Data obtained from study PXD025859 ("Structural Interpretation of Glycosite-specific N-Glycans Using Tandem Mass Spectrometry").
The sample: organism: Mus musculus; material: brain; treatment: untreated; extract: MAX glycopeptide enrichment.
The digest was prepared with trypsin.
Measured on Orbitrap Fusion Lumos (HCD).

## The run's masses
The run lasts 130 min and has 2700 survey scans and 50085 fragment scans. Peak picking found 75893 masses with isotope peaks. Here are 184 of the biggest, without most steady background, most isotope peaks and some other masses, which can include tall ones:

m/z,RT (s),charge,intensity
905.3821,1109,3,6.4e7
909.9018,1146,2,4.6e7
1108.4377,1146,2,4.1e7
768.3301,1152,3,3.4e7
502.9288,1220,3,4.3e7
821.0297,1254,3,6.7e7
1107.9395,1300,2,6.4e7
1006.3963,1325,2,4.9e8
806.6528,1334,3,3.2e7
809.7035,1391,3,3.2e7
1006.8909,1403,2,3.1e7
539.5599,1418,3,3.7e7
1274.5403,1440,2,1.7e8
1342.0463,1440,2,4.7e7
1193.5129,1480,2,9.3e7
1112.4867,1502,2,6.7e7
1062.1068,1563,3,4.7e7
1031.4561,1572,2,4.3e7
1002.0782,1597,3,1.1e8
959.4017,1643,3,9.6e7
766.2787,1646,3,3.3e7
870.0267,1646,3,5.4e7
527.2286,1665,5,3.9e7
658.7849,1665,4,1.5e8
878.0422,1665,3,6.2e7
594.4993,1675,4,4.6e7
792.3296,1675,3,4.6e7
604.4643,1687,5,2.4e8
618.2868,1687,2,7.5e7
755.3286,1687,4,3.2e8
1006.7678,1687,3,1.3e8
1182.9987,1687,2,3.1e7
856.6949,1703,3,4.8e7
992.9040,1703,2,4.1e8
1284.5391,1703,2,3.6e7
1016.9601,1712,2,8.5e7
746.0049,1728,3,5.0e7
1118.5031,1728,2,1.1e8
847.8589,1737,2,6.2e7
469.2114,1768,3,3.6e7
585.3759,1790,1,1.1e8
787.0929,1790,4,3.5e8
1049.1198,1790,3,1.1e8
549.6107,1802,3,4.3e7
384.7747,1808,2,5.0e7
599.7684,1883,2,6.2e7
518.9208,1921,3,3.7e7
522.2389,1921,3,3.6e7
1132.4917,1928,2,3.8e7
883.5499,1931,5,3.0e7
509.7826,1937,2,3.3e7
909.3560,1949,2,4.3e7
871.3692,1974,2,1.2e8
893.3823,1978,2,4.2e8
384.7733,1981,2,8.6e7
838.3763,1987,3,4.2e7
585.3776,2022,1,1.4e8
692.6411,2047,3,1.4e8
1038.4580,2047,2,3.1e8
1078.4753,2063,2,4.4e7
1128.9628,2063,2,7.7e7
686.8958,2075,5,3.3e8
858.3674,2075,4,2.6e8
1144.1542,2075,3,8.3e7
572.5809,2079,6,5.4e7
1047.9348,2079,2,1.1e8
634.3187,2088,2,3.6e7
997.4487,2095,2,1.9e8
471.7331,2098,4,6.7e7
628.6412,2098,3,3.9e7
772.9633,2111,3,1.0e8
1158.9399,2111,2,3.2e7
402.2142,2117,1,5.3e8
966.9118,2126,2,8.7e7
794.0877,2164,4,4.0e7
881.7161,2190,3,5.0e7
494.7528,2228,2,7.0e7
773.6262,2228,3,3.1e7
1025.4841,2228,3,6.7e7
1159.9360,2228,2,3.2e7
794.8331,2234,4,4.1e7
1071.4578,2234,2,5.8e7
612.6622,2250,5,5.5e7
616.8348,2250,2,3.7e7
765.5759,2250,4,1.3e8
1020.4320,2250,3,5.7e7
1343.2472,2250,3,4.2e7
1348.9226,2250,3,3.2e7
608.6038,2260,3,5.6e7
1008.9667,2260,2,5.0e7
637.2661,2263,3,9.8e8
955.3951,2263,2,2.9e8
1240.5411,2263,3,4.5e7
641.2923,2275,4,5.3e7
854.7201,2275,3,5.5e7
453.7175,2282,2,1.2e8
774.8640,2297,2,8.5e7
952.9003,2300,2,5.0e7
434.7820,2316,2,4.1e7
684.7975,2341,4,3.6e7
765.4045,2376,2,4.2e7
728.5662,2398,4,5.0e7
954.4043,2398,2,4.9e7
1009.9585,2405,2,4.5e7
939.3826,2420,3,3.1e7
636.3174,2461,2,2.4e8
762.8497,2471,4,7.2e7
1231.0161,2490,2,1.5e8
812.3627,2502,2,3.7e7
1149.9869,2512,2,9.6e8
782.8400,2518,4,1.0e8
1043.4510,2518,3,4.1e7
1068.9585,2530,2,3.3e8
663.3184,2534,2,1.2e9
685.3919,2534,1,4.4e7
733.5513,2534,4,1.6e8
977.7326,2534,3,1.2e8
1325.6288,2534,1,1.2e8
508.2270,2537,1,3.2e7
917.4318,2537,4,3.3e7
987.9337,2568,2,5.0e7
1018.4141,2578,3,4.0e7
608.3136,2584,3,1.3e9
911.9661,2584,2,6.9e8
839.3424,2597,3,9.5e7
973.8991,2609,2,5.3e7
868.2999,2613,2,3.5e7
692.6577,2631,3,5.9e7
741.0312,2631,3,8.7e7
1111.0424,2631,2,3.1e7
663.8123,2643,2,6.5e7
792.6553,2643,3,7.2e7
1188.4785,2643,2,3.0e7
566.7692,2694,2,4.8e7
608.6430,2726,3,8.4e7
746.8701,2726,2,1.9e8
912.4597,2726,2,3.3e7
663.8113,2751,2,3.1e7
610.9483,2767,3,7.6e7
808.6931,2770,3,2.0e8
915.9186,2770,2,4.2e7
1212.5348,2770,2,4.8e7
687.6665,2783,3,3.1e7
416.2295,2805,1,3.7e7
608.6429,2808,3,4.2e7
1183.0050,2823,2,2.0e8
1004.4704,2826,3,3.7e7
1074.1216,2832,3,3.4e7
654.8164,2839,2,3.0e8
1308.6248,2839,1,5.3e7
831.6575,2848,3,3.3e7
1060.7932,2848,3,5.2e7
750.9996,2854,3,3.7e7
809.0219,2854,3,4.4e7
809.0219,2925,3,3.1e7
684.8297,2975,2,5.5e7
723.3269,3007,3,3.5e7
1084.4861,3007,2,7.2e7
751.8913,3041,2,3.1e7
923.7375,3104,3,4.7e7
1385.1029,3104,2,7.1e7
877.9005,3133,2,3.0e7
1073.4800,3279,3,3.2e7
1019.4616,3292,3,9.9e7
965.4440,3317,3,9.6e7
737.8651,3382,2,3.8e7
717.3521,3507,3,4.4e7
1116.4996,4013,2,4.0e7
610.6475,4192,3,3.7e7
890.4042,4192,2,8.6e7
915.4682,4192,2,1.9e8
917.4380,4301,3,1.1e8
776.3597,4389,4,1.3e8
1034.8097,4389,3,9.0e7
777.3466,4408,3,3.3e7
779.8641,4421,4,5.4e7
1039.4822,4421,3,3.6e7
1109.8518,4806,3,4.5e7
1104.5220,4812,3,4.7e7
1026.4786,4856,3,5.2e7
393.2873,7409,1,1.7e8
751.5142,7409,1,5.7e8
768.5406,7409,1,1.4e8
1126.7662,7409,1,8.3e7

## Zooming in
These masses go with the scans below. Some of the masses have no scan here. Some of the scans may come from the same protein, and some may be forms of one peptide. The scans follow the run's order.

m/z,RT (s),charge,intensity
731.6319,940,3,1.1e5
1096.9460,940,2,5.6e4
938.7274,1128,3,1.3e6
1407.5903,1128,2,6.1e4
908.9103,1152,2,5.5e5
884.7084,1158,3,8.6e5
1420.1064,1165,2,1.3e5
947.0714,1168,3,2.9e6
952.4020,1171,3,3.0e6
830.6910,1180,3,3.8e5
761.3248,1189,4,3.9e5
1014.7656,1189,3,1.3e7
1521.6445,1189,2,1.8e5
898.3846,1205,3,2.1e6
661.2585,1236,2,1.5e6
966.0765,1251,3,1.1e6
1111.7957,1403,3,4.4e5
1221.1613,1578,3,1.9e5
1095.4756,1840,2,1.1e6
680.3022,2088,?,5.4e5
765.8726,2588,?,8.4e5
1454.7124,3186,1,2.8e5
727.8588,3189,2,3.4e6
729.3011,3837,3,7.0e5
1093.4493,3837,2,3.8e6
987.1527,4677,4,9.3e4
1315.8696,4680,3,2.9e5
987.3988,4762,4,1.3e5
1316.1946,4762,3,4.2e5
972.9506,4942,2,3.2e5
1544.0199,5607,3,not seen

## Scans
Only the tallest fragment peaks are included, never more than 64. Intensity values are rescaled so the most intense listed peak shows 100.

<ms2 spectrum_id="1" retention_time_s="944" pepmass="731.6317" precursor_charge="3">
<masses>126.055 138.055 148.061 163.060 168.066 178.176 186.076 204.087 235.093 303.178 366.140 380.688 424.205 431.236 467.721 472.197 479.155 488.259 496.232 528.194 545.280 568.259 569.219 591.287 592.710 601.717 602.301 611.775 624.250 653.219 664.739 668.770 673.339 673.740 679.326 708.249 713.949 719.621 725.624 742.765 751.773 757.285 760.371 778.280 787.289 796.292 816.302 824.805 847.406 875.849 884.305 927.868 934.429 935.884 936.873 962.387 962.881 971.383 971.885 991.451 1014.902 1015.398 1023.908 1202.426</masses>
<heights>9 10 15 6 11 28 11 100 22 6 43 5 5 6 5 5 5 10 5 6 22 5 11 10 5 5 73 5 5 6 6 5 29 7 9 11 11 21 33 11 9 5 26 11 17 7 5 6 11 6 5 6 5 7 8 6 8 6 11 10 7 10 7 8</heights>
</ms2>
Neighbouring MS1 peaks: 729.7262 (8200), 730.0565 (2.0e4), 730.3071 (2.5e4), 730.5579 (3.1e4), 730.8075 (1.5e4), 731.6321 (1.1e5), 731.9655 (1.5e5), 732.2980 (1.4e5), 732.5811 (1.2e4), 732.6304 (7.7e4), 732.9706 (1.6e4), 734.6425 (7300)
Likeliest peptide: C[+57.0215]SSGSSSSGSSSGSGSSSAGGGGAGAR
Chance of being right: 0.99
Source protein: Golgin subfamily A member 7B (GOLGA7B, Q9D428)
Marked peaks: [(303.178, "y3"), (380.688, "y10²⁺"), (424.205, "y11²⁺"), (431.236, "y5"), (467.721, "y12²⁺"), (479.155, "b5"), (488.259, "y6"), (496.232, "y13²⁺"), (545.280, "y7"), (568.259, "y15²⁺"), (602.301, "y8"), (611.775, "y16²⁺"), (653.219, "b7"), (673.339, "y9"), (725.624, "prec-H2O³⁺"), (760.371, "y10"), (847.406, "y11"), (884.305, "b10"), (934.429, "y12"), (991.451, "y13"), (1202.426, "b14")]

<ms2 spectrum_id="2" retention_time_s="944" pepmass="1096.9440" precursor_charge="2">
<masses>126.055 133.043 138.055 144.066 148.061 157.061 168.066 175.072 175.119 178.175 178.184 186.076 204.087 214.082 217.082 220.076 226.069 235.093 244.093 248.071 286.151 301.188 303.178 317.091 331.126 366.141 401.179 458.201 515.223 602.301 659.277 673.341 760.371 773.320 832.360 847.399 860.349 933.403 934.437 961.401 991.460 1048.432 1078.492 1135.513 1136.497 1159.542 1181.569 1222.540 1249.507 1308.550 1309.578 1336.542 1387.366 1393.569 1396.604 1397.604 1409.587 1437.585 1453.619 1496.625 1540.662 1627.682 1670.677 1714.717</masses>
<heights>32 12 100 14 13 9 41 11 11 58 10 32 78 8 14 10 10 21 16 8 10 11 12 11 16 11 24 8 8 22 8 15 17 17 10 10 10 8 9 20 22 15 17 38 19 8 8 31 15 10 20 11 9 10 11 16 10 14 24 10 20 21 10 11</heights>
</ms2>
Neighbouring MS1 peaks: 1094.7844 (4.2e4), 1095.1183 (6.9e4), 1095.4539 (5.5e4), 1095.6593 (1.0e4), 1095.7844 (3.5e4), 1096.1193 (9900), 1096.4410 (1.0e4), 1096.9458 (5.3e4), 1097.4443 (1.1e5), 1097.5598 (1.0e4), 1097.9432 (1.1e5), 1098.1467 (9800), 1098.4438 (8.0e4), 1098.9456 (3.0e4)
Same neutral mass as scan 1, in a different charge state and at about the same time. Shared peaks include that scan's y3, y8, y9, y10, y11, y12 and y13.
Likeliest peptide: C[+57.0215]SSGSSSSGSSSGSGSSSAGGGGAGAR
Chance of being right: 0.99
Source protein: Golgin subfamily A member 7B (GOLGA7B, Q9D428)
Marked peaks: [(133.043, "a1"), (175.119, "y1"), (220.076, "a2"), (248.071, "b2"), (286.151, "y3-NH3"), (303.178, "y3"), (317.091, "b3-H2O"), (602.301, "y8"), (673.341, "y9"), (760.371, "y10"), (847.399, "y11"), (934.437, "y12"), (991.460, "y13"), (1078.492, "y14"), (1135.513, "y15"), (1222.540, "y16"), (1309.578, "y17"), (1396.604, "y18"), (1397.604, "y18+i"), (1453.619, "y19"), (1540.662, "y20"), (1627.682, "y21"), (1714.717, "y22")]

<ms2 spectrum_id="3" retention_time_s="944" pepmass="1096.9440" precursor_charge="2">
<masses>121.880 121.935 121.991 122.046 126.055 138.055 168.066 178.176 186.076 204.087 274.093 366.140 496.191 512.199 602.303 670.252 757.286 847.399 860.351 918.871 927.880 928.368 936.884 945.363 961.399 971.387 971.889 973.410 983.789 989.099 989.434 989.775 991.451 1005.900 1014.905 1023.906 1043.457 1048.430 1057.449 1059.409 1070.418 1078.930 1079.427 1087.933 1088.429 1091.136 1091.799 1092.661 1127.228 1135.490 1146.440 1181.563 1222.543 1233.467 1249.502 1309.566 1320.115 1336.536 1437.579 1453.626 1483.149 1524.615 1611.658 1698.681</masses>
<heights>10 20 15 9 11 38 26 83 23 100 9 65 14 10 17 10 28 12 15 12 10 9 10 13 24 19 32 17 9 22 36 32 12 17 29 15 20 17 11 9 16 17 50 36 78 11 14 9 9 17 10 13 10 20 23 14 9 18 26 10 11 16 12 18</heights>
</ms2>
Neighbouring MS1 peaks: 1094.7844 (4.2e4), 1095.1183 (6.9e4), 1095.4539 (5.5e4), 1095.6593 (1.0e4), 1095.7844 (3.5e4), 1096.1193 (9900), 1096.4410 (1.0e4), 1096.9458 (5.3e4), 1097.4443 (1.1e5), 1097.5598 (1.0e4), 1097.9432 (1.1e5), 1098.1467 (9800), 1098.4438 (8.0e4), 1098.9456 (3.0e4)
Same precursor as scan 2 and at about the same time. The peaks in common include scan 2's y8, y11, y13, y15, y16, y17 and y19.
Likeliest peptide: C[+57.0215]SSGSSSSGSSSGSGSSSAGGGGAGAR
Chance of being right: 0.90
Source protein: Golgin subfamily A member 7B (GOLGA7B, Q9D428)
Marked peaks: [(602.303, "y8"), (847.399, "y11"), (973.410, "y25²⁺"), (991.451, "y13"), (1087.933, "prec-H2O²⁺"), (1088.429, "prec-NH3²⁺"), (1135.490, "y15"), (1222.543, "y16"), (1309.566, "y17"), (1453.626, "y19")]

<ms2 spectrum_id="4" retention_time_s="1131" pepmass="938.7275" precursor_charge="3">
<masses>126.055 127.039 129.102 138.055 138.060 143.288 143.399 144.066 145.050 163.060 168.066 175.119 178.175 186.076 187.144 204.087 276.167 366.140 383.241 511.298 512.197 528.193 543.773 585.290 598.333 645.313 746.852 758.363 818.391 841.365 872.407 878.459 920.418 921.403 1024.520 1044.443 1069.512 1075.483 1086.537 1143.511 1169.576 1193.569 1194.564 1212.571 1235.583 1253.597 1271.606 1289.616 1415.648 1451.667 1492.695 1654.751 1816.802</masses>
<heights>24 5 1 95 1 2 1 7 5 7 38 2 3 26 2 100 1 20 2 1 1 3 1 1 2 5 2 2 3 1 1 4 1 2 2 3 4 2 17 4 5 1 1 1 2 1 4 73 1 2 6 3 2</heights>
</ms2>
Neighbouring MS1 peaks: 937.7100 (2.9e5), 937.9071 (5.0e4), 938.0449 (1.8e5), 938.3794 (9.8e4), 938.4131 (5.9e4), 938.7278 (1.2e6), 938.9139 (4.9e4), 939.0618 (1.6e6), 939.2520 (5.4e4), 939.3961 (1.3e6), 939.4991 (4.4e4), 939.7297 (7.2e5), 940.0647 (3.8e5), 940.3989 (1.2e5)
Likeliest peptide: TLN[+1727.6130]C[+57.0215]SGAHVK
Chance of being right: 0.90
Source protein: Disintegrin and metalloproteinase domain-containing protein 22 (Adam22, Q9R1V6)
Marked peaks: [(129.102, "y1-H2O"), (138.055, "HexNAc fragment"), (144.066, "HexNAc fragment"), (168.066, "HexNAc-2H2O"), (186.076, "HexNAc-H2O"), (187.144, "a2"), (204.087, "HexNAc"), (366.140, "HexHexNAc"), (383.241, "y3"), (511.298, "y5"), (512.197, "HexHexNAcFuc"), (528.193, "Hex2HexNAc"), (543.773, "Y0²⁺"), (598.333, "y6"), (645.313, "Y1²⁺"), (746.852, "Y2²⁺"), (758.363, "y7"), (841.365, "b8"), (872.407, "y8"), (1086.537, "Y0"), (1289.616, "Y1"), (1492.695, "Y2"), (1654.751, "Y3"), (1816.802, "Y4")]

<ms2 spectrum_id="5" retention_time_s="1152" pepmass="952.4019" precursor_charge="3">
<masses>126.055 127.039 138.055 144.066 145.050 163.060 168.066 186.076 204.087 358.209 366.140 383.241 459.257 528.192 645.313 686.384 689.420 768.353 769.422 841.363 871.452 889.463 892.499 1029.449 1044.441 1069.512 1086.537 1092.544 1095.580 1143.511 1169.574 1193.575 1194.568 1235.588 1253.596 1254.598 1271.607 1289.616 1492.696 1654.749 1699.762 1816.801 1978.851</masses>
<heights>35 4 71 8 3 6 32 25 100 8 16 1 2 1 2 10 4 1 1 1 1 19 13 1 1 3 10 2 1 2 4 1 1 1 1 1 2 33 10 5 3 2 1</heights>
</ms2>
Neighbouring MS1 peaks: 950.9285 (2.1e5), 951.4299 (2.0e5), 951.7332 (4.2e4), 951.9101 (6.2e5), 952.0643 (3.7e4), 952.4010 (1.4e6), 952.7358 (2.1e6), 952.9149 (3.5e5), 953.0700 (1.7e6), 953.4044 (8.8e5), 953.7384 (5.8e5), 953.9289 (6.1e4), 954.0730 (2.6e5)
Likeliest peptide: TLNC[+57.0215]SGAHVK plus an N-glycan near 1769 Da; its composition is open
Chance of being right: 0.90
Source protein: Disintegrin and metalloproteinase domain-containing protein 22 (Adam22, Q9R1V6)
Marked peaks: [(138.055, "HexNAc fragment"), (144.066, "HexNAc fragment"), (168.066, "HexNAc-2H2O"), (186.076, "HexNAc-H2O"), (204.087, "HexNAc"), (366.140, "HexHexNAc"), (383.241, "y3"), (528.192, "Hex2HexNAc"), (645.313, "Y1²⁺"), (841.363, "b8"), (1086.537, "Y0"), (1289.616, "Y1"), (1492.696, "Y2"), (1654.749, "Y3"), (1816.801, "Y4"), (1978.851, "Y5")]

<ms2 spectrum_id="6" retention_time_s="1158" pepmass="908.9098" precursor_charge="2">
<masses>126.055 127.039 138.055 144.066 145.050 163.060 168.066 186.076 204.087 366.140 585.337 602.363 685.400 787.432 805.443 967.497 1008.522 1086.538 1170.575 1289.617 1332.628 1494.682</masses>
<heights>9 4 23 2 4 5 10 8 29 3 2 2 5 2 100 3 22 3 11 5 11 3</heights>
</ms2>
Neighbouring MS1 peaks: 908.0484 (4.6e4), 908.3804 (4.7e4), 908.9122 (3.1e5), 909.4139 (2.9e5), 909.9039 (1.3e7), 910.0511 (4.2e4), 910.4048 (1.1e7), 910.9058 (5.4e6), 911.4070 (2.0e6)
Likeliest peptide: no peptide assigned

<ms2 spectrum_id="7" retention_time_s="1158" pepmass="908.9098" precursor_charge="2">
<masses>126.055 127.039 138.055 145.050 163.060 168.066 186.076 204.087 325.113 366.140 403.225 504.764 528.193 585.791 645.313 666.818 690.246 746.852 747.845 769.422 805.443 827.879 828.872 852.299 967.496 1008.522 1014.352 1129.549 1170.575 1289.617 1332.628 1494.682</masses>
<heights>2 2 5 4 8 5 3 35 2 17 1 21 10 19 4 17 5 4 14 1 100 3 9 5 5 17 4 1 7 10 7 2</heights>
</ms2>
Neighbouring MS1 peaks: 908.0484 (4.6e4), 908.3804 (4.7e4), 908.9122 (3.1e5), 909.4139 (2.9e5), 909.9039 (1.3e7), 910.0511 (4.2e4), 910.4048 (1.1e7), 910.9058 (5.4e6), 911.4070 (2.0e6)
Likeliest peptide: none found

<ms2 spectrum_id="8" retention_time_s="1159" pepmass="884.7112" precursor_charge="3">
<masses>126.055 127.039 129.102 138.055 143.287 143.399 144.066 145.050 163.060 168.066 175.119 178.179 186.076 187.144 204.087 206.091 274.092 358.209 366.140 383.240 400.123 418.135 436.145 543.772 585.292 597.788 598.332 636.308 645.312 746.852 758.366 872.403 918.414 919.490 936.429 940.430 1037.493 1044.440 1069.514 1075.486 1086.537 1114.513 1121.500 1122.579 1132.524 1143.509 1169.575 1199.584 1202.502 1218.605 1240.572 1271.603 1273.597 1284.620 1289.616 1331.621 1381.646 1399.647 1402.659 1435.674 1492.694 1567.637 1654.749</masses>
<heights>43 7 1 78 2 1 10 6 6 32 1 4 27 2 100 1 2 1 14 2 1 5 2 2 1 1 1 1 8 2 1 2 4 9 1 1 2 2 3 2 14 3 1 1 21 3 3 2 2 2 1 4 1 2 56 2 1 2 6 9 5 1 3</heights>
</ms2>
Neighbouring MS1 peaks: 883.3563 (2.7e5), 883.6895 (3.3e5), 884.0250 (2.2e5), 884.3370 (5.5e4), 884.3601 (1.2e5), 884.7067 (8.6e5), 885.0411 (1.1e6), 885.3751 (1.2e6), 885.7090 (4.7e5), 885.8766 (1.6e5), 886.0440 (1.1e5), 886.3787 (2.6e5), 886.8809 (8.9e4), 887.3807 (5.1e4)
Likeliest peptide: TLNC[+57.0215]SGAHVK plus an N-glycan near 1566 Da; its composition is open
Chance of being right: 0.90
Source protein: Disintegrin and metalloproteinase domain-containing protein 22 (Adam22, Q9R1V6)
Marked peaks: [(129.102, "y1-H2O"), (138.055, "HexNAc fragment"), (144.066, "HexNAc fragment"), (168.066, "HexNAc-2H2O"), (186.076, "HexNAc-H2O"), (187.144, "a2"), (204.087, "HexNAc"), (366.140, "HexHexNAc"), (383.240, "y3"), (543.772, "Y0²⁺"), (598.332, "y6"), (645.312, "Y1²⁺"), (746.852, "Y2²⁺"), (758.366, "y7"), (872.403, "y8"), (940.430, "b9"), (1086.537, "Y0"), (1289.616, "Y1"), (1435.674, "Y1+Fuc"), (1492.694, "Y2"), (1654.749, "Y3")]

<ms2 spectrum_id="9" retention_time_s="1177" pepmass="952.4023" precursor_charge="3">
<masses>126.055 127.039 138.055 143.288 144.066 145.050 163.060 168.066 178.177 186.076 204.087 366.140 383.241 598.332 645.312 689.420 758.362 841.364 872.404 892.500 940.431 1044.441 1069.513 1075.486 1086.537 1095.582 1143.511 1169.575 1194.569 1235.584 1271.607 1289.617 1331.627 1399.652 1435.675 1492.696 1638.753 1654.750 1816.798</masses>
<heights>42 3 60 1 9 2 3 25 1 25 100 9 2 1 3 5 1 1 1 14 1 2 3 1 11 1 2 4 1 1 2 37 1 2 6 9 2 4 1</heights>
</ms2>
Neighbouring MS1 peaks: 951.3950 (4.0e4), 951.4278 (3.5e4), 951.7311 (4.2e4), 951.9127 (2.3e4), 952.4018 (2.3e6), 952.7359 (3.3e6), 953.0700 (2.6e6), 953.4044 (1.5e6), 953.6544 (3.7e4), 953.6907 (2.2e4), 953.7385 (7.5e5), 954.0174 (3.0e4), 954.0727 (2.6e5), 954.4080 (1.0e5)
Likeliest peptide: TLN[+1768.6395]C[+57.0215]SGAHVK
Chance of being right: 0.90
Source protein: Disintegrin and metalloproteinase domain-containing protein 22 (Adam22, Q9R1V6)
Marked peaks: [(138.055, "HexNAc fragment"), (144.066, "HexNAc fragment"), (168.066, "HexNAc-2H2O"), (186.076, "HexNAc-H2O"), (204.087, "HexNAc"), (366.140, "HexHexNAc"), (383.241, "y3"), (598.332, "y6"), (645.312, "Y1²⁺"), (758.362, "y7"), (841.364, "b8"), (872.404, "y8"), (940.431, "b9"), (1086.537, "Y0"), (1289.617, "Y1"), (1435.675, "Y1+Fuc"), (1492.696, "Y2"), (1638.753, "Y2+Fuc"), (1654.750, "Y3"), (1816.798, "Y4")]

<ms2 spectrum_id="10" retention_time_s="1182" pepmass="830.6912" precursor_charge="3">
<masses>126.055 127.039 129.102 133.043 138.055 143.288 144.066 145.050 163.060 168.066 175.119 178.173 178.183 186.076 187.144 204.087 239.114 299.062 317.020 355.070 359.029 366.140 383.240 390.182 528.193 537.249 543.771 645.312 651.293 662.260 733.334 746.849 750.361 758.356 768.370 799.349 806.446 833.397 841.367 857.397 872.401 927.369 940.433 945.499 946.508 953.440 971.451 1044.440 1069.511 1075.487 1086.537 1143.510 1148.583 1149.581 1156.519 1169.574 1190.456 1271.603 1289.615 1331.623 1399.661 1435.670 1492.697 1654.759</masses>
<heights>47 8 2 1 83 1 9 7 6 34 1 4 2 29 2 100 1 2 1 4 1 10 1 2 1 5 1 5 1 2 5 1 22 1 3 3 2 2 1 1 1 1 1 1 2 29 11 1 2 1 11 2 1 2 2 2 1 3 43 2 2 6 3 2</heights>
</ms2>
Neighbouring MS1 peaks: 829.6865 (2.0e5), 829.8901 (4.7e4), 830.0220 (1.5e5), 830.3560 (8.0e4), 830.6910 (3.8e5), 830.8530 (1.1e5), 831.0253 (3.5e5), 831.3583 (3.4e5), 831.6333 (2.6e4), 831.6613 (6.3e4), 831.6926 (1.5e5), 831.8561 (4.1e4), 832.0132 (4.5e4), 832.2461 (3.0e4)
Likeliest peptide: TLN[+1403.5073]C[+57.0215]SGAHVK
Chance of being right: 0.90
Source protein: Disintegrin and metalloproteinase domain-containing protein 22 (Adam22, Q9R1V6)
Marked peaks: [(129.102, "y1-H2O"), (133.043, "C(cam) immonium"), (138.055, "HexNAc fragment"), (144.066, "HexNAc fragment"), (168.066, "HexNAc-2H2O"), (186.076, "HexNAc-H2O"), (187.144, "a2"), (204.087, "HexNAc"), (366.140, "HexHexNAc"), (383.240, "y3"), (528.193, "Hex2HexNAc"), (543.771, "Y0²⁺"), (645.312, "Y1²⁺"), (746.849, "Y2²⁺"), (758.356, "y7"), (841.367, "b8"), (872.401, "y8"), (940.433, "b9"), (1086.537, "Y0"), (1289.615, "Y1"), (1435.670, "Y1+Fuc"), (1492.697, "Y2"), (1654.759, "Y3")]

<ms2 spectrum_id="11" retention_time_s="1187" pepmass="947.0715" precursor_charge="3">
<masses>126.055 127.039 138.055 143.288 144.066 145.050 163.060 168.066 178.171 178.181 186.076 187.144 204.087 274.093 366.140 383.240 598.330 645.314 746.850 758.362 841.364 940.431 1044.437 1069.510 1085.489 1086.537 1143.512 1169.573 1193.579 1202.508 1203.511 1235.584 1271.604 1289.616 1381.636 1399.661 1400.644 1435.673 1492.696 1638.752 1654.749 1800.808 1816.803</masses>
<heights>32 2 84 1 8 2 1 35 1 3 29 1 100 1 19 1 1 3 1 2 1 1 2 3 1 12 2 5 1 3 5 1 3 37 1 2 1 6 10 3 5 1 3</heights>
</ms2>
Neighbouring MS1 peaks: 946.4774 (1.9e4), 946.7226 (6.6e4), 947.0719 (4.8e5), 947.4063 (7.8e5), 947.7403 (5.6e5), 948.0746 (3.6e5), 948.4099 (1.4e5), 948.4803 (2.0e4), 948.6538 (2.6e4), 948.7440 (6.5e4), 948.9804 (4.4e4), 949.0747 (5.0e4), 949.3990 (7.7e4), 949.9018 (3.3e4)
Likeliest peptide: TLNC[+57.0215]SGAHVK with an N-glycan of about 1753 Da, composition not settled
Chance of being right: 0.90
Source protein: Disintegrin and metalloproteinase domain-containing protein 22 (Adam22, Q9R1V6)
Marked peaks: [(138.055, "HexNAc fragment"), (144.066, "HexNAc fragment"), (168.066, "HexNAc-2H2O"), (186.076, "HexNAc-H2O"), (187.144, "a2"), (204.087, "HexNAc"), (366.140, "HexHexNAc"), (383.240, "y3"), (598.330, "y6"), (645.314, "Y1²⁺"), (746.850, "Y2²⁺"), (758.362, "y7"), (841.364, "b8"), (940.431, "b9"), (1086.537, "Y0"), (1289.616, "Y1"), (1435.673, "Y1+Fuc"), (1492.696, "Y2"), (1638.752, "Y2+Fuc"), (1654.749, "Y3"), (1816.803, "Y4")]

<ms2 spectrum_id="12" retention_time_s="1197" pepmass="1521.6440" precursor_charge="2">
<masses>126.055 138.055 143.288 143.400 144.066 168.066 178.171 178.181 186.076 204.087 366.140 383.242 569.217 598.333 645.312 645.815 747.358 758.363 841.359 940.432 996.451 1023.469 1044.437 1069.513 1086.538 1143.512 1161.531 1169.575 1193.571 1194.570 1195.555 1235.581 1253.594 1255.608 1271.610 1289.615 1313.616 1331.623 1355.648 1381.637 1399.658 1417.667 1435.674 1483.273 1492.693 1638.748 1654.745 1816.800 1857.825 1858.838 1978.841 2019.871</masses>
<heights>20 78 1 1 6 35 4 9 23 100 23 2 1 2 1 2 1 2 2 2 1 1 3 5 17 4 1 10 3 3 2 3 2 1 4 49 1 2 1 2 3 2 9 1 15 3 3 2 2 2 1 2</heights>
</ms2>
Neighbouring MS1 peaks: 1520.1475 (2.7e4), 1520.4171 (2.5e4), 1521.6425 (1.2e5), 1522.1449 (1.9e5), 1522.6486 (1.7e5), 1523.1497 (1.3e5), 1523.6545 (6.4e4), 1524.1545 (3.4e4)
Likeliest peptide: TLNC[+57.0215]SGAHVK with an N-glycan of about 1956 Da, composition not settled
Chance of being right: 0.90
Source protein: Disintegrin and metalloproteinase domain-containing protein 22 (Adam22, Q9R1V6)
Marked peaks: [(138.055, "HexNAc fragment"), (144.066, "HexNAc fragment"), (168.066, "HexNAc-2H2O"), (186.076, "HexNAc-H2O"), (204.087, "HexNAc"), (366.140, "HexHexNAc"), (383.242, "y3"), (598.333, "y6"), (645.312, "Y1²⁺"), (645.815, "Y1²⁺+i"), (758.363, "y7"), (841.359, "b8"), (940.432, "b9"), (1086.538, "Y0"), (1289.615, "Y1"), (1435.674, "Y1+Fuc"), (1492.693, "Y2"), (1638.748, "Y2+Fuc"), (1654.745, "Y3"), (1816.800, "Y4"), (1978.841, "Y5")]

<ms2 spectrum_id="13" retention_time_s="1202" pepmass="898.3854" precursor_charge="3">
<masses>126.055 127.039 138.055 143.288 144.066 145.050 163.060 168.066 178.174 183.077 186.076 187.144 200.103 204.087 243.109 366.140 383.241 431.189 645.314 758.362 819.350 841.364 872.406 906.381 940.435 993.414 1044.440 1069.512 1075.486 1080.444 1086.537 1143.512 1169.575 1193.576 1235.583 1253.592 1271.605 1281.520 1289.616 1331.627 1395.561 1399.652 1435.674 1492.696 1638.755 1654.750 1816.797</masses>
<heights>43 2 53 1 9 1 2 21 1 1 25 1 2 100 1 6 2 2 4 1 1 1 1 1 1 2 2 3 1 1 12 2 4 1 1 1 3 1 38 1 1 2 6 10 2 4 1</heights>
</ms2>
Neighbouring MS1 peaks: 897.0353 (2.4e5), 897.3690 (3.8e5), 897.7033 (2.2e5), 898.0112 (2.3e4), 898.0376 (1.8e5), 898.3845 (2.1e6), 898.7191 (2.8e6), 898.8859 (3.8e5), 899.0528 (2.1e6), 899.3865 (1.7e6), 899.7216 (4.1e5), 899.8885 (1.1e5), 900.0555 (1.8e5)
Likeliest peptide: TLN[+1606.5867]C[+57.0215]SGAHVK
Chance of being right: 0.90
Source protein: Disintegrin and metalloproteinase domain-containing protein 22 (Adam22, Q9R1V6)
Marked peaks: [(138.055, "HexNAc fragment"), (144.066, "HexNAc fragment"), (168.066, "HexNAc-2H2O"), (186.076, "HexNAc-H2O"), (187.144, "a2"), (204.087, "HexNAc"), (366.140, "HexHexNAc"), (383.241, "y3"), (645.314, "Y1²⁺"), (758.362, "y7"), (841.364, "b8"), (872.406, "y8"), (940.435, "b9"), (1086.537, "Y0"), (1289.616, "Y1"), (1435.674, "Y1+Fuc"), (1492.696, "Y2"), (1638.755, "Y2+Fuc"), (1654.750, "Y3"), (1816.797, "Y4")]

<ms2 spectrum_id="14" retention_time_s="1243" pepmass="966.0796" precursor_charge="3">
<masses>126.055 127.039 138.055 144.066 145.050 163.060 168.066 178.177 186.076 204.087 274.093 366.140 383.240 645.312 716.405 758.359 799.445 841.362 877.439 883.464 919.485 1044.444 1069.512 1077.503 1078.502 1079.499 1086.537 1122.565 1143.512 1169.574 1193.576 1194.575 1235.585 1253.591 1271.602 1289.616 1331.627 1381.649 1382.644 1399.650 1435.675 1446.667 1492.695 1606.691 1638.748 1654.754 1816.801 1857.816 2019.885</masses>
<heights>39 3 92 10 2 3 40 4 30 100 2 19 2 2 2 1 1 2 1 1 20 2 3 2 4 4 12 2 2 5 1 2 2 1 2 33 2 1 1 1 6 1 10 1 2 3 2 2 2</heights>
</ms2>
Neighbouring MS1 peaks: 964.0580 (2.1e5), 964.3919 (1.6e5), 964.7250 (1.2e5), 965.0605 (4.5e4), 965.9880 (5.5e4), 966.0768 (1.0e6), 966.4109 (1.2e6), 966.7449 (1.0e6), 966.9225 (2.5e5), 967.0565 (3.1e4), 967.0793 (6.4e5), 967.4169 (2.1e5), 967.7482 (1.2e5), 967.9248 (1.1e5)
Likeliest peptide: TLNC[+57.0215]SGAHVK with an N-glycan of about 1810 Da, composition not settled
Chance of being right: 0.90
Source protein: Disintegrin and metalloproteinase domain-containing protein 22 (Adam22, Q9R1V6)
Marked peaks: [(138.055, "HexNAc fragment"), (144.066, "HexNAc fragment"), (168.066, "HexNAc-2H2O"), (186.076, "HexNAc-H2O"), (204.087, "HexNAc"), (366.140, "HexHexNAc"), (383.240, "y3"), (645.312, "Y1²⁺"), (758.359, "y7"), (841.362, "b8"), (1086.537, "Y0"), (1289.616, "Y1"), (1435.675, "Y1+Fuc"), (1492.695, "Y2"), (1638.748, "Y2+Fuc"), (1654.754, "Y3"), (1816.801, "Y4")]

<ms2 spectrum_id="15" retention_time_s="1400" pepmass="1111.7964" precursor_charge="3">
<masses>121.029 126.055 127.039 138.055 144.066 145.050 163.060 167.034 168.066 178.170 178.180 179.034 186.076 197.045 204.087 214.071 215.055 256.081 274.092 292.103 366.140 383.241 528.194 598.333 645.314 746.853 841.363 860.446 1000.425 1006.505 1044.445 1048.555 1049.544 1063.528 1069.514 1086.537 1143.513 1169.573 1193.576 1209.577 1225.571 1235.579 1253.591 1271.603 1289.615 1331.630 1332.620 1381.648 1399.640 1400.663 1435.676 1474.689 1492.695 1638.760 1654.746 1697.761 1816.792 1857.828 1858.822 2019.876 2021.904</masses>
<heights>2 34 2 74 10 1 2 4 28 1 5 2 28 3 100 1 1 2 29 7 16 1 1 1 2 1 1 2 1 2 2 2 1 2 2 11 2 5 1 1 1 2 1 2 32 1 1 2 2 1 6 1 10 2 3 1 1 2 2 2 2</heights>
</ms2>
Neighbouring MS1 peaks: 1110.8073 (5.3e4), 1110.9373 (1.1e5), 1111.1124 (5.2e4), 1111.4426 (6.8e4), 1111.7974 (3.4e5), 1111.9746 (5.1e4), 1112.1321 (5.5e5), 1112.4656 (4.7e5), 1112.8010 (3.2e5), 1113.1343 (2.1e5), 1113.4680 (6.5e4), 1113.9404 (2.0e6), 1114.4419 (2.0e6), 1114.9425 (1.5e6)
Likeliest peptide: TLNC[+57.0215]SGAHVK, glycosylated (about 2247 Da of glycan, composition uncertain)
Chance of being right: 0.90
Source protein: Disintegrin and metalloproteinase domain-containing protein 22 (Adam22, Q9R1V6)
Marked peaks: [(138.055, "HexNAc fragment"), (144.066, "HexNAc fragment"), (168.066, "HexNAc-2H2O"), (186.076, "HexNAc-H2O"), (204.087, "HexNAc"), (274.092, "NeuAc-H2O"), (292.103, "NeuAc"), (366.140, "HexHexNAc"), (383.241, "y3"), (528.194, "Hex2HexNAc"), (598.333, "y6"), (645.314, "Y1²⁺"), (746.853, "Y2²⁺"), (841.363, "b8"), (1086.537, "Y0"), (1289.615, "Y1"), (1435.676, "Y1+Fuc"), (1492.695, "Y2"), (1638.760, "Y2+Fuc"), (1654.746, "Y3"), (1816.792, "Y4")]

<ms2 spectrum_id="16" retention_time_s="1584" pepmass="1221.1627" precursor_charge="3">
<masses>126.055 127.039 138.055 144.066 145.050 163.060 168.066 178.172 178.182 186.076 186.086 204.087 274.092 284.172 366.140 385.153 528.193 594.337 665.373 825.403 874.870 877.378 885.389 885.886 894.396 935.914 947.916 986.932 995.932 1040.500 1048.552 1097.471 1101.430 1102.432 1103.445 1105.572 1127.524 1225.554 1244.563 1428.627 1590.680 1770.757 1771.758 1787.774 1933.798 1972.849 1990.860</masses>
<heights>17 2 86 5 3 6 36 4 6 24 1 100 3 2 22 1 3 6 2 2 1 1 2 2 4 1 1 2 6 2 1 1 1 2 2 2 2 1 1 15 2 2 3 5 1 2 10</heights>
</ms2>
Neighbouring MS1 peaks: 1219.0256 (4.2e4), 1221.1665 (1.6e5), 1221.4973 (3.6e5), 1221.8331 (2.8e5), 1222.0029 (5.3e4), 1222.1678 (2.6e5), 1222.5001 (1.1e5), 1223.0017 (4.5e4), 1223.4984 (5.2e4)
Likeliest peptide: EIC[+57.0215]SGNSSQC[+57.0215]APNVHK carrying about 1874 Da of N-glycan of unsettled composition
Chance of being right: 0.90
Source protein: Disintegrin and metalloproteinase domain-containing protein 22 (Adam22, Q9R1V6)
Marked peaks: [(138.055, "HexNAc fragment"), (144.066, "HexNAc fragment"), (168.066, "HexNAc-2H2O"), (186.076, "HexNAc-H2O"), (204.087, "HexNAc"), (284.172, "y2"), (366.140, "HexHexNAc"), (385.153, "b3-H2O"), (528.193, "Hex2HexNAc"), (594.337, "y5"), (665.373, "y6"), (825.403, "y7"), (894.396, "Y0²⁺"), (995.932, "Y1²⁺"), (1040.500, "y9"), (1097.471, "Y2²⁺"), (1127.524, "y10"), (1787.774, "Y0"), (1990.860, "Y1")]

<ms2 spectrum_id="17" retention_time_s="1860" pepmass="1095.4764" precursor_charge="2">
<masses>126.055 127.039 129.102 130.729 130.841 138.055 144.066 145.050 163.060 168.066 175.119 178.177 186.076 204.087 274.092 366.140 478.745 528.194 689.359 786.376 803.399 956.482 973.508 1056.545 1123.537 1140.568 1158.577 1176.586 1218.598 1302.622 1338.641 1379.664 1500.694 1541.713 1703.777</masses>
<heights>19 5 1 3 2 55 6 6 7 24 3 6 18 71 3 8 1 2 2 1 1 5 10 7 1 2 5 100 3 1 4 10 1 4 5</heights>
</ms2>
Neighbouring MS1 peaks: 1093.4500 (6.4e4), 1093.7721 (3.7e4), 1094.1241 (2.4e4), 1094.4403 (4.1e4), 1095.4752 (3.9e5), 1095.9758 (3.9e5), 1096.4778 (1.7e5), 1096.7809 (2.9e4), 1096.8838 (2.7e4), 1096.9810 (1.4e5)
Likeliest peptide: GLNGSLQER with an N-glycan of about 1216 Da, composition not settled
Chance of being right: 0.90
Source protein: Glutamate receptor ionotropic, delta-1 (Grid1, Q61627)
Marked peaks: [(138.055, "HexNAc fragment"), (144.066, "HexNAc fragment"), (168.066, "HexNAc-2H2O"), (175.119, "y1"), (186.076, "HexNAc-H2O"), (204.087, "HexNAc"), (366.140, "HexHexNAc"), (528.194, "Hex2HexNAc"), (689.359, "y6"), (786.376, "y7-NH3"), (803.399, "y7"), (973.508, "Y0"), (1176.586, "Y1"), (1379.664, "Y2"), (1541.713, "Y3"), (1703.777, "Y4")]

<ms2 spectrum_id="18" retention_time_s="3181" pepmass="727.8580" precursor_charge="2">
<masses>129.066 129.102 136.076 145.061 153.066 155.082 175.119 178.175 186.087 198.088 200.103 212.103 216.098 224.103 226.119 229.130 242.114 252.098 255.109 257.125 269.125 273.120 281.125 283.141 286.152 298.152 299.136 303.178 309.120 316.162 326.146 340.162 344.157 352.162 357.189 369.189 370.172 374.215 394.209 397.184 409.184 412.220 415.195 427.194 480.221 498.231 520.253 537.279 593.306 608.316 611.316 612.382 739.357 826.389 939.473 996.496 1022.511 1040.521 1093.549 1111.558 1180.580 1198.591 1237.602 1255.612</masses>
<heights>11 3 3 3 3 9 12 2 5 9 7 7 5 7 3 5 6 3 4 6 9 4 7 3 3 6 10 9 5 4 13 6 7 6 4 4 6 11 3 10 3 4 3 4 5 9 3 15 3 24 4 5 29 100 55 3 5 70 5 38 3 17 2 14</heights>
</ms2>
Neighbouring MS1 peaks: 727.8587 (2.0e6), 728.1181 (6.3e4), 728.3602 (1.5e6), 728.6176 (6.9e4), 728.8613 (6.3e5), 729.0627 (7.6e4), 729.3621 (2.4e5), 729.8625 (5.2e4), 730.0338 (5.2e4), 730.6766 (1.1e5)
Likeliest peptide: AGAGSATLSMAYAGAR
Chance of being right: 0.99
Source protein: Malate dehydrogenase, mitochondrial (Mdh2, P08249)
Marked peaks: [(129.066, "b2"), (136.076, "Y immonium"), (145.061, "internal-GS"), (175.119, "y1"), (186.087, "internal-GAG"), (198.088, "internal-AGS-H2O"), (200.103, "b3"), (216.098, "internal-AGS"), (229.130, "y2-NH3"), (257.125, "b4"), (273.120, "internal-GAGS"), (286.152, "y3-NH3"), (303.178, "y3"), (316.162, "a5"), (326.146, "b5-H2O"), (344.157, "b5"), (357.189, "y4-NH3"), (374.215, "y4"), (397.184, "b6-H2O"), (415.195, "b6"), (498.231, "b7-H2O"), (520.253, "y5-NH3"), (537.279, "y5"), (608.316, "y6"), (611.316, "b8-H2O"), (739.357, "y7"), (826.389, "y8"), (939.473, "y9"), (1022.511, "y10-H2O"), (1040.521, "y10"), (1093.549, "y11-H2O"), (1111.558, "y11"), (1180.580, "y12-H2O"), (1198.591, "y12"), (1237.602, "y13-H2O"), (1255.612, "y13")]

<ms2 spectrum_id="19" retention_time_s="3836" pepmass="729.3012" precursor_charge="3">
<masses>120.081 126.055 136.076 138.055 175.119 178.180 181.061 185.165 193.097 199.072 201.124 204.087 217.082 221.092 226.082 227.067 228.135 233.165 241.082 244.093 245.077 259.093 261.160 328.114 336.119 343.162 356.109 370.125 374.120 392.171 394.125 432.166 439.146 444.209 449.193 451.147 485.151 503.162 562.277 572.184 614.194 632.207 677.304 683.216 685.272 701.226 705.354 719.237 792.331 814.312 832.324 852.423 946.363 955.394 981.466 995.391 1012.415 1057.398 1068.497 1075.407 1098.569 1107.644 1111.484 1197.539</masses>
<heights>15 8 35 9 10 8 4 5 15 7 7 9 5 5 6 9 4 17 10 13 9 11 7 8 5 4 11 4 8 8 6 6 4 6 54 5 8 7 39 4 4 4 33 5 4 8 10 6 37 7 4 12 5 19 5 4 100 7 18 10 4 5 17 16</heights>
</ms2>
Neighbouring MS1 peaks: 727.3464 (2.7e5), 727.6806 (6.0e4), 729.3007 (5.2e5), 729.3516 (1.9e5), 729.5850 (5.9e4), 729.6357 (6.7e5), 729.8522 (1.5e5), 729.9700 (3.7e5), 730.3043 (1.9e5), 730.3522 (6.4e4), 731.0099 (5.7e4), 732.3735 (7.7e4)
Likeliest peptide: EDEEESLNEVGYDDIGGC[+57.0215]R
Chance of being right: 0.99
Source protein: Transitional endoplasmic reticulum ATPase (Vcp, Q01853)
Marked peaks: [(136.076, "Y immonium"), (175.119, "y1"), (193.097, "internal-GY-CO"), (201.124, "internal-SL"), (217.082, "a2"), (221.092, "internal-GY"), (226.082, "internal-NE-H2O"), (227.067, "b2-H2O"), (228.135, "internal-LN"), (241.082, "internal-EE-H2O"), (244.093, "internal-NE"), (245.077, "b2"), (259.093, "internal-EE"), (336.119, "internal-GYD"), (343.162, "internal-NEV"), (356.109, "b3-H2O"), (374.120, "b3"), (392.171, "y3"), (394.125, "internal-YDD"), (432.166, "y4-NH3"), (444.209, "internal-ESLN"), (449.193, "y4"), (451.147, "internal-GYDD"), (485.151, "b4-H2O"), (503.162, "b4"), (562.277, "y5"), (614.194, "b5-H2O"), (632.207, "b5"), (677.304, "y6"), (701.226, "b6-H2O"), (719.237, "b6"), (792.331, "y7"), (814.312, "b7-H2O"), (832.324, "b7"), (946.363, "b8"), (955.394, "y8"), (995.391, "y9-NH3"), (1012.415, "y9"), (1057.398, "b9-H2O"), (1075.407, "b9"), (1111.484, "y10")]

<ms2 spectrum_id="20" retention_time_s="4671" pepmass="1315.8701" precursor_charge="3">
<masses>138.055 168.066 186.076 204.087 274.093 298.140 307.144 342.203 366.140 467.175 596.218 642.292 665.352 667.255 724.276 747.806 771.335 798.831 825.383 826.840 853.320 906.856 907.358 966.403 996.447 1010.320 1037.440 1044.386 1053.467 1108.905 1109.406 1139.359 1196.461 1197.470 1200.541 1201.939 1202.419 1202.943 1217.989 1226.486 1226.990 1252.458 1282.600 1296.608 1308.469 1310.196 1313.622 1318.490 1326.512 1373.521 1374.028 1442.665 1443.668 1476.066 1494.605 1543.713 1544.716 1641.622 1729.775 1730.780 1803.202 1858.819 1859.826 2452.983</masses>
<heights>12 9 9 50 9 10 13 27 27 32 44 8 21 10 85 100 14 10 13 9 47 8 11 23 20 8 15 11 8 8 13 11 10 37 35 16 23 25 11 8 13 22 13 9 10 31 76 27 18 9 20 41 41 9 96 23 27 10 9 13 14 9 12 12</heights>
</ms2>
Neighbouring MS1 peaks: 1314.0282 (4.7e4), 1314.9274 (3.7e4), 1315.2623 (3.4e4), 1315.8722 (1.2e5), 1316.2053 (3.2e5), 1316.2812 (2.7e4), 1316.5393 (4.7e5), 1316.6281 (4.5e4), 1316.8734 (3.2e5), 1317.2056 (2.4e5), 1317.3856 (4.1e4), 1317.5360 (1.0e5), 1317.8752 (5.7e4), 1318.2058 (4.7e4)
Likeliest peptide: LLDPPEC[+57.0215]GNGFIETGEEC[+57.0215]DC[+57.0215]GTPAEC[+57.0215]ALEGAEC[+57.0215]C[+57.0215]K
Chance of being right: 0.99
Source protein: Disintegrin and metalloproteinase domain-containing protein 22 (Adam22, Q9R1V6)
Marked peaks: [(298.140, "internal-PAE"), (307.144, "y2"), (342.203, "b3"), (467.175, "y3"), (596.218, "y4"), (642.292, "internal-PAEC[+57.0215]AL"), (665.352, "b6"), (667.255, "y5"), (724.276, "y6"), (747.806, "y13²⁺"), (825.383, "b7"), (826.840, "y15²⁺"), (853.320, "y7"), (906.856, "y16²⁺"), (907.358, "y16²⁺+i"), (966.403, "y8"), (996.447, "b9"), (1037.440, "y9"), (1044.386, "y18²⁺"), (1053.467, "b10"), (1108.905, "y19²⁺"), (1109.406, "y19²⁺+i"), (1197.470, "y10"), (1200.541, "b11"), (1201.939, "y21²⁺"), (1252.458, "y22²⁺"), (1308.469, "y23-NH3²⁺"), (1310.196, "prec-NH3³⁺"), (1313.622, "b12"), (1326.512, "y11"), (1373.521, "y24²⁺"), (1374.028, "y24²⁺+i"), (1442.665, "b13"), (1443.668, "b13+i"), (1494.605, "y13"), (1543.713, "b14"), (1544.716, "b14+i"), (1729.775, "b16"), (1730.780, "b16+i"), (1858.819, "b17"), (1859.826, "b17+i")]

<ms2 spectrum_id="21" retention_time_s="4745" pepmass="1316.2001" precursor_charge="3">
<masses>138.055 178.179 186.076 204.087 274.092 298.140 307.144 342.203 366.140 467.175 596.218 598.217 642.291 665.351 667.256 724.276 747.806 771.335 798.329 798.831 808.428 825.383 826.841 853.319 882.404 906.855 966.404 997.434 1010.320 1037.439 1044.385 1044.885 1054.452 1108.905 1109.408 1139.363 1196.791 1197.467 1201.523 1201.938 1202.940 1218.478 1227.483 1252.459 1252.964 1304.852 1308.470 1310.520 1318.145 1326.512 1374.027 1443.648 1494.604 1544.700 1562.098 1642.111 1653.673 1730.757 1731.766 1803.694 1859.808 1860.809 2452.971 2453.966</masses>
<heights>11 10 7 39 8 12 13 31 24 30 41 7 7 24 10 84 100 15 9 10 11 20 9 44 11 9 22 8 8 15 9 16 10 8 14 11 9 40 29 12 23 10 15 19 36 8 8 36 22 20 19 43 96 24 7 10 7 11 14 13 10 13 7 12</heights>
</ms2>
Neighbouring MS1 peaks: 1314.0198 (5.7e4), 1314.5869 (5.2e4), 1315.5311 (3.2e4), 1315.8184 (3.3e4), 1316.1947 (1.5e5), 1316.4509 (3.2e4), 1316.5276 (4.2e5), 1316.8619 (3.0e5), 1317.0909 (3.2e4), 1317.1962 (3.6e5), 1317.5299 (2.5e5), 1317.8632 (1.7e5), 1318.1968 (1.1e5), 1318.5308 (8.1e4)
Compared with scan 20, the neutral mass is about 0.99 Da heavier. Shared peaks include scan 20's y13, y13²⁺, y15²⁺, y16²⁺, y18²⁺, y19²⁺, y21²⁺ and y22²⁺. Moved by the same mass: scan 20's b9 to 997.434, b10 to 1054.452, b11 to 1201.523, b13 to 1443.648, b14 to 1544.700.
Likeliest peptide: LLDPPEC[+57.0215]GN[+0.9840]GFIETGEEC[+57.0215]DC[+57.0215]GTPAEC[+57.0215]ALEGAEC[+57.0215]C[+57.0215]K
Chance of being right: 0.99
Source protein: Disintegrin and metalloproteinase domain-containing protein 22 (Adam22, Q9R1V6)
Marked peaks: [(298.140, "internal-PAE"), (307.144, "y2"), (342.203, "b3"), (467.175, "y3"), (596.218, "y4"), (642.291, "internal-PAEC[+57.0215]AL"), (665.351, "b6"), (667.256, "y5"), (724.276, "y6"), (747.806, "y13²⁺"), (798.329, "y14²⁺"), (798.831, "y14²⁺+i"), (825.383, "b7"), (826.841, "y15²⁺"), (853.319, "y7"), (882.404, "b8"), (906.855, "y16²⁺"), (966.404, "y8"), (997.434, "b9"), (1037.439, "y9"), (1044.385, "y18²⁺"), (1044.885, "y18²⁺+i"), (1054.452, "b10"), (1108.905, "y19²⁺"), (1109.408, "y19²⁺+i"), (1197.467, "y10"), (1201.523, "b11"), (1201.938, "y21²⁺"), (1252.459, "y22²⁺"), (1252.964, "y22²⁺+i"), (1308.470, "y23-NH3²⁺"), (1310.520, "prec-NH3³⁺"), (1326.512, "y11"), (1443.648, "b13"), (1494.604, "y13"), (1544.700, "b14"), (1730.757, "b16"), (1731.766, "b16+i"), (1859.808, "b17"), (1860.809, "b17+i"), (2452.971, "b22"), (2453.966, "b22+i")]

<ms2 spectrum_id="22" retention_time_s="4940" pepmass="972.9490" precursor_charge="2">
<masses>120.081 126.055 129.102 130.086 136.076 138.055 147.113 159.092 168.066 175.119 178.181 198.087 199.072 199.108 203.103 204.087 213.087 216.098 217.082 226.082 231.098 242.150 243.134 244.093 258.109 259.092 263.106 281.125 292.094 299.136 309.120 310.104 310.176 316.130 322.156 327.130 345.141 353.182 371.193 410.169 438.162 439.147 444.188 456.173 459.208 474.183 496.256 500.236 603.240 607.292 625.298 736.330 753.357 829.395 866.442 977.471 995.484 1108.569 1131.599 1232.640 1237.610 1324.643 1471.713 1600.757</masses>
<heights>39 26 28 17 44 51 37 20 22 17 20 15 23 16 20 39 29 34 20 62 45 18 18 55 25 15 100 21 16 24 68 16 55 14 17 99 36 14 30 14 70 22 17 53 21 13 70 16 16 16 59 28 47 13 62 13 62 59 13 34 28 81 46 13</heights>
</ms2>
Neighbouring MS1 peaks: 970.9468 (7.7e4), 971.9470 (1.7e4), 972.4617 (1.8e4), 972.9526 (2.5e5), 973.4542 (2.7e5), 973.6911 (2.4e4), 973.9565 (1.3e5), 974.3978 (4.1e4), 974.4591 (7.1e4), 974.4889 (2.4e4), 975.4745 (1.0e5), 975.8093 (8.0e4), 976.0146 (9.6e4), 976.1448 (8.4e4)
Likeliest peptide: ENTEFSELELQEWYK
Chance of being right: 0.99
Source protein: Neuron-specific calcium-binding protein hippocalcin (Hpca, P84075)
Marked peaks: [(120.081, "F immonium"), (129.102, "y1-H2O"), (130.086, "y1-NH3"), (136.076, "Y immonium"), (147.113, "y1"), (159.092, "W immonium"), (199.072, "internal-SE-H2O"), (203.103, "internal-TE-CO"), (213.087, "internal-TE-H2O"), (216.098, "a2"), (217.082, "internal-SE"), (226.082, "b2-H2O"), (231.098, "internal-TE"), (242.150, "internal-LQ"), (243.134, "internal-EL"), (244.093, "b2"), (258.109, "internal-QE"), (310.176, "y2"), (316.130, "internal-EW"), (327.130, "b3-H2O"), (345.141, "b3"), (353.182, "internal-ELQ-H2O"), (371.193, "internal-ELQ"), (444.188, "internal-QEW"), (456.173, "b4-H2O"), (459.208, "internal-SELE"), (474.183, "b4"), (496.256, "y3"), (500.236, "internal-ELQE"), (603.240, "b5-H2O"), (607.292, "y4-H2O"), (625.298, "y4"), (736.330, "y5-NH3"), (753.357, "y5"), (866.442, "y6"), (977.471, "y7-H2O"), (995.484, "y7"), (1108.569, "y8"), (1237.610, "y9"), (1324.643, "y10"), (1471.713, "y11"), (1600.757, "y12")]

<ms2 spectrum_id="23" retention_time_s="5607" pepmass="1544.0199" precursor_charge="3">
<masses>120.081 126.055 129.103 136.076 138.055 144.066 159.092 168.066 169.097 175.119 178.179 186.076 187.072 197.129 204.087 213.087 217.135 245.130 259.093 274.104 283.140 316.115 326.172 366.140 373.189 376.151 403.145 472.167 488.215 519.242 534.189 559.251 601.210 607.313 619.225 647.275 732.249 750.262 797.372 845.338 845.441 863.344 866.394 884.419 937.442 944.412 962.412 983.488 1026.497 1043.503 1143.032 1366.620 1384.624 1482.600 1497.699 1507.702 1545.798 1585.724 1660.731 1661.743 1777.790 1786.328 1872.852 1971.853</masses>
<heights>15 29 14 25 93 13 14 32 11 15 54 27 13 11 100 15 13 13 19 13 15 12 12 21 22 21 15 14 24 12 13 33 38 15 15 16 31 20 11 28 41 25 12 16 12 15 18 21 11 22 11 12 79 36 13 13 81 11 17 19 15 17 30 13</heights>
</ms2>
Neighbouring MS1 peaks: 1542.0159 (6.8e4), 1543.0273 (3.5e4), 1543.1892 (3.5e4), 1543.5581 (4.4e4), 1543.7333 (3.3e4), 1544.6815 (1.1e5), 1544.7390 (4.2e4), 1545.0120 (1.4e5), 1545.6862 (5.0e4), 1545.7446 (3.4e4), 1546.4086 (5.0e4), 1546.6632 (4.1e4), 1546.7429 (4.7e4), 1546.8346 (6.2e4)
Likeliest peptide: SESGEEMLVPFQDAPVEVEENTELPDYLPEDES[+79.9663]PTKEQDK
Chance of being right: 0.85
Runners-up: anything else (confidence 0.15)
Source protein: Armadillo repeat-containing protein 1 (Armc1, Q9D7A8)
Marked peaks: [(120.081, "F immonium"), (129.103, "y1-H2O"), (136.076, "Y immonium"), (274.104, "internal-ESG"), (316.115, "internal-GEE"), (326.172, "internal-PVE"), (373.189, "internal-PFQ"), (376.151, "internal-PDY"), (403.145, "internal-ESGE"), (472.167, "b5-H2O"), (488.215, "internal-PFQD"), (519.242, "y4"), (559.251, "internal-PFQDA"), (601.210, "b6-H2O"), (619.225, "b6"), (732.249, "b7-H2O"), (750.262, "b7"), (845.338, "b8-H2O"), (845.441, "y7"), (863.344, "b8"), (944.412, "b9-H2O"), (962.412, "b9"), (1043.503, "y9-H3PO4"), (1384.624, "y12-H3PO4"), (1482.600, "y12"), (1497.699, "y13-H3PO4"), (1777.790, "y30-NH3²⁺"), (1872.852, "y16-H3PO4")]

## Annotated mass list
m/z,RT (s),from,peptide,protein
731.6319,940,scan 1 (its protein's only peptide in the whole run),C[+57.0215]SSGSSSSGSSSGSGSSSAGGGGAGAR,GOLGA7B (rests on one peptide)
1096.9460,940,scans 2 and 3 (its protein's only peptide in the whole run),C[+57.0215]SSGSSSSGSSSGSGSSSAGGGGAGAR,GOLGA7B (rests on one peptide)
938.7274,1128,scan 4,TLN[+1727.6130]C[+57.0215]SGAHVK,Adam22
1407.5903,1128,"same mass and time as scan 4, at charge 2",TLN[+1727.6130]C[+57.0215]SGAHVK,Adam22
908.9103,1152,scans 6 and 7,unlabelled,-
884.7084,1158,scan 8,TLNC[+57.0215]SGAHVK carrying about 1566 Da of N-glycan of unsettled composition,Adam22
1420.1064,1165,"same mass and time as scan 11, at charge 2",TLNC[+57.0215]SGAHVK plus an N-glycan near 1753 Da; its composition is open,Adam22
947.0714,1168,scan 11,"TLNC[+57.0215]SGAHVK with an N-glycan of about 1753 Da, composition not settled",Adam22
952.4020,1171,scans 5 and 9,TLNC[+57.0215]SGAHVK plus an N-glycan near 1769 Da; its composition is open,Adam22
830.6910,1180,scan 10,TLN[+1403.5073]C[+57.0215]SGAHVK,Adam22
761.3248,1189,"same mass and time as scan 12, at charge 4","TLNC[+57.0215]SGAHVK with an N-glycan of about 1956 Da, composition not settled",Adam22
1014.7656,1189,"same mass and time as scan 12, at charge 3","TLNC[+57.0215]SGAHVK with an N-glycan of about 1956 Da, composition not settled",Adam22
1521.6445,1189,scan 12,TLNC[+57.0215]SGAHVK plus an N-glycan near 1956 Da; its composition is open,Adam22
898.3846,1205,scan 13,TLN[+1606.5867]C[+57.0215]SGAHVK,Adam22
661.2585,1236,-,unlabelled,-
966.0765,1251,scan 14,"TLNC[+57.0215]SGAHVK, glycosylated (about 1810 Da of glycan, composition uncertain)",Adam22
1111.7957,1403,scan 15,TLNC[+57.0215]SGAHVK plus an N-glycan near 2247 Da; its composition is open,Adam22
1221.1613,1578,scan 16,"EIC[+57.0215]SGNSSQC[+57.0215]APNVHK, glycosylated (about 1874 Da of glycan, composition uncertain)",Adam22
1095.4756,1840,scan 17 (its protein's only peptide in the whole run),GLNGSLQER plus an N-glycan near 1216 Da; its composition is open,Grid1 (rests on one peptide)
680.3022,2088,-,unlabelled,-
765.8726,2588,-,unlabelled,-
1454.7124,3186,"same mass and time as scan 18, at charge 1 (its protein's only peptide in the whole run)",AGAGSATLSMAYAGAR,Mdh2 (rests on one peptide)
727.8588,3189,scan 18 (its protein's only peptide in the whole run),AGAGSATLSMAYAGAR,Mdh2 (rests on one peptide)
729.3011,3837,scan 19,EDEEESLNEVGYDDIGGC[+57.0215]R,Vcp
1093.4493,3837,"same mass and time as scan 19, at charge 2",EDEEESLNEVGYDDIGGC[+57.0215]R,Vcp
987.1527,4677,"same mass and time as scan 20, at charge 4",LLDPPEC[+57.0215]GNGFIETGEEC[+57.0215]DC[+57.0215]GTPAEC[+57.0215]ALEGAEC[+57.0215]C[+57.0215]K,Adam22
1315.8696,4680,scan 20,LLDPPEC[+57.0215]GNGFIETGEEC[+57.0215]DC[+57.0215]GTPAEC[+57.0215]ALEGAEC[+57.0215]C[+57.0215]K,Adam22
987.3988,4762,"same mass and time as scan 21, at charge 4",LLDPPEC[+57.0215]GN[+0.9840]GFIETGEEC[+57.0215]DC[+57.0215]GTPAEC[+57.0215]ALEGAEC[+57.0215]C[+57.0215]K,Adam22
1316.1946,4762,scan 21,LLDPPEC[+57.0215]GN[+0.9840]GFIETGEEC[+57.0215]DC[+57.0215]GTPAEC[+57.0215]ALEGAEC[+57.0215]C[+57.0215]K,Adam22
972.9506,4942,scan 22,ENTEFSELELQEWYK,Hpca
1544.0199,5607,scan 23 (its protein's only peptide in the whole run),SESGEEMLVPFQDAPVEVEENTELPDYLPEDES[+79.9663]PTKEQDK,Armc1 (rests on one peptide)

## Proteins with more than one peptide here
- Scans 4, 5, 8, 9, 10, 11, 12, 13, 14, 15, 16, 20 and 21: 3 peptides of Disintegrin and metalloproteinase domain-containing protein 22 (Adam22, Q9R1V6). These scans cover residues 439-473, 512-527 and 630-639 of its 904 residues.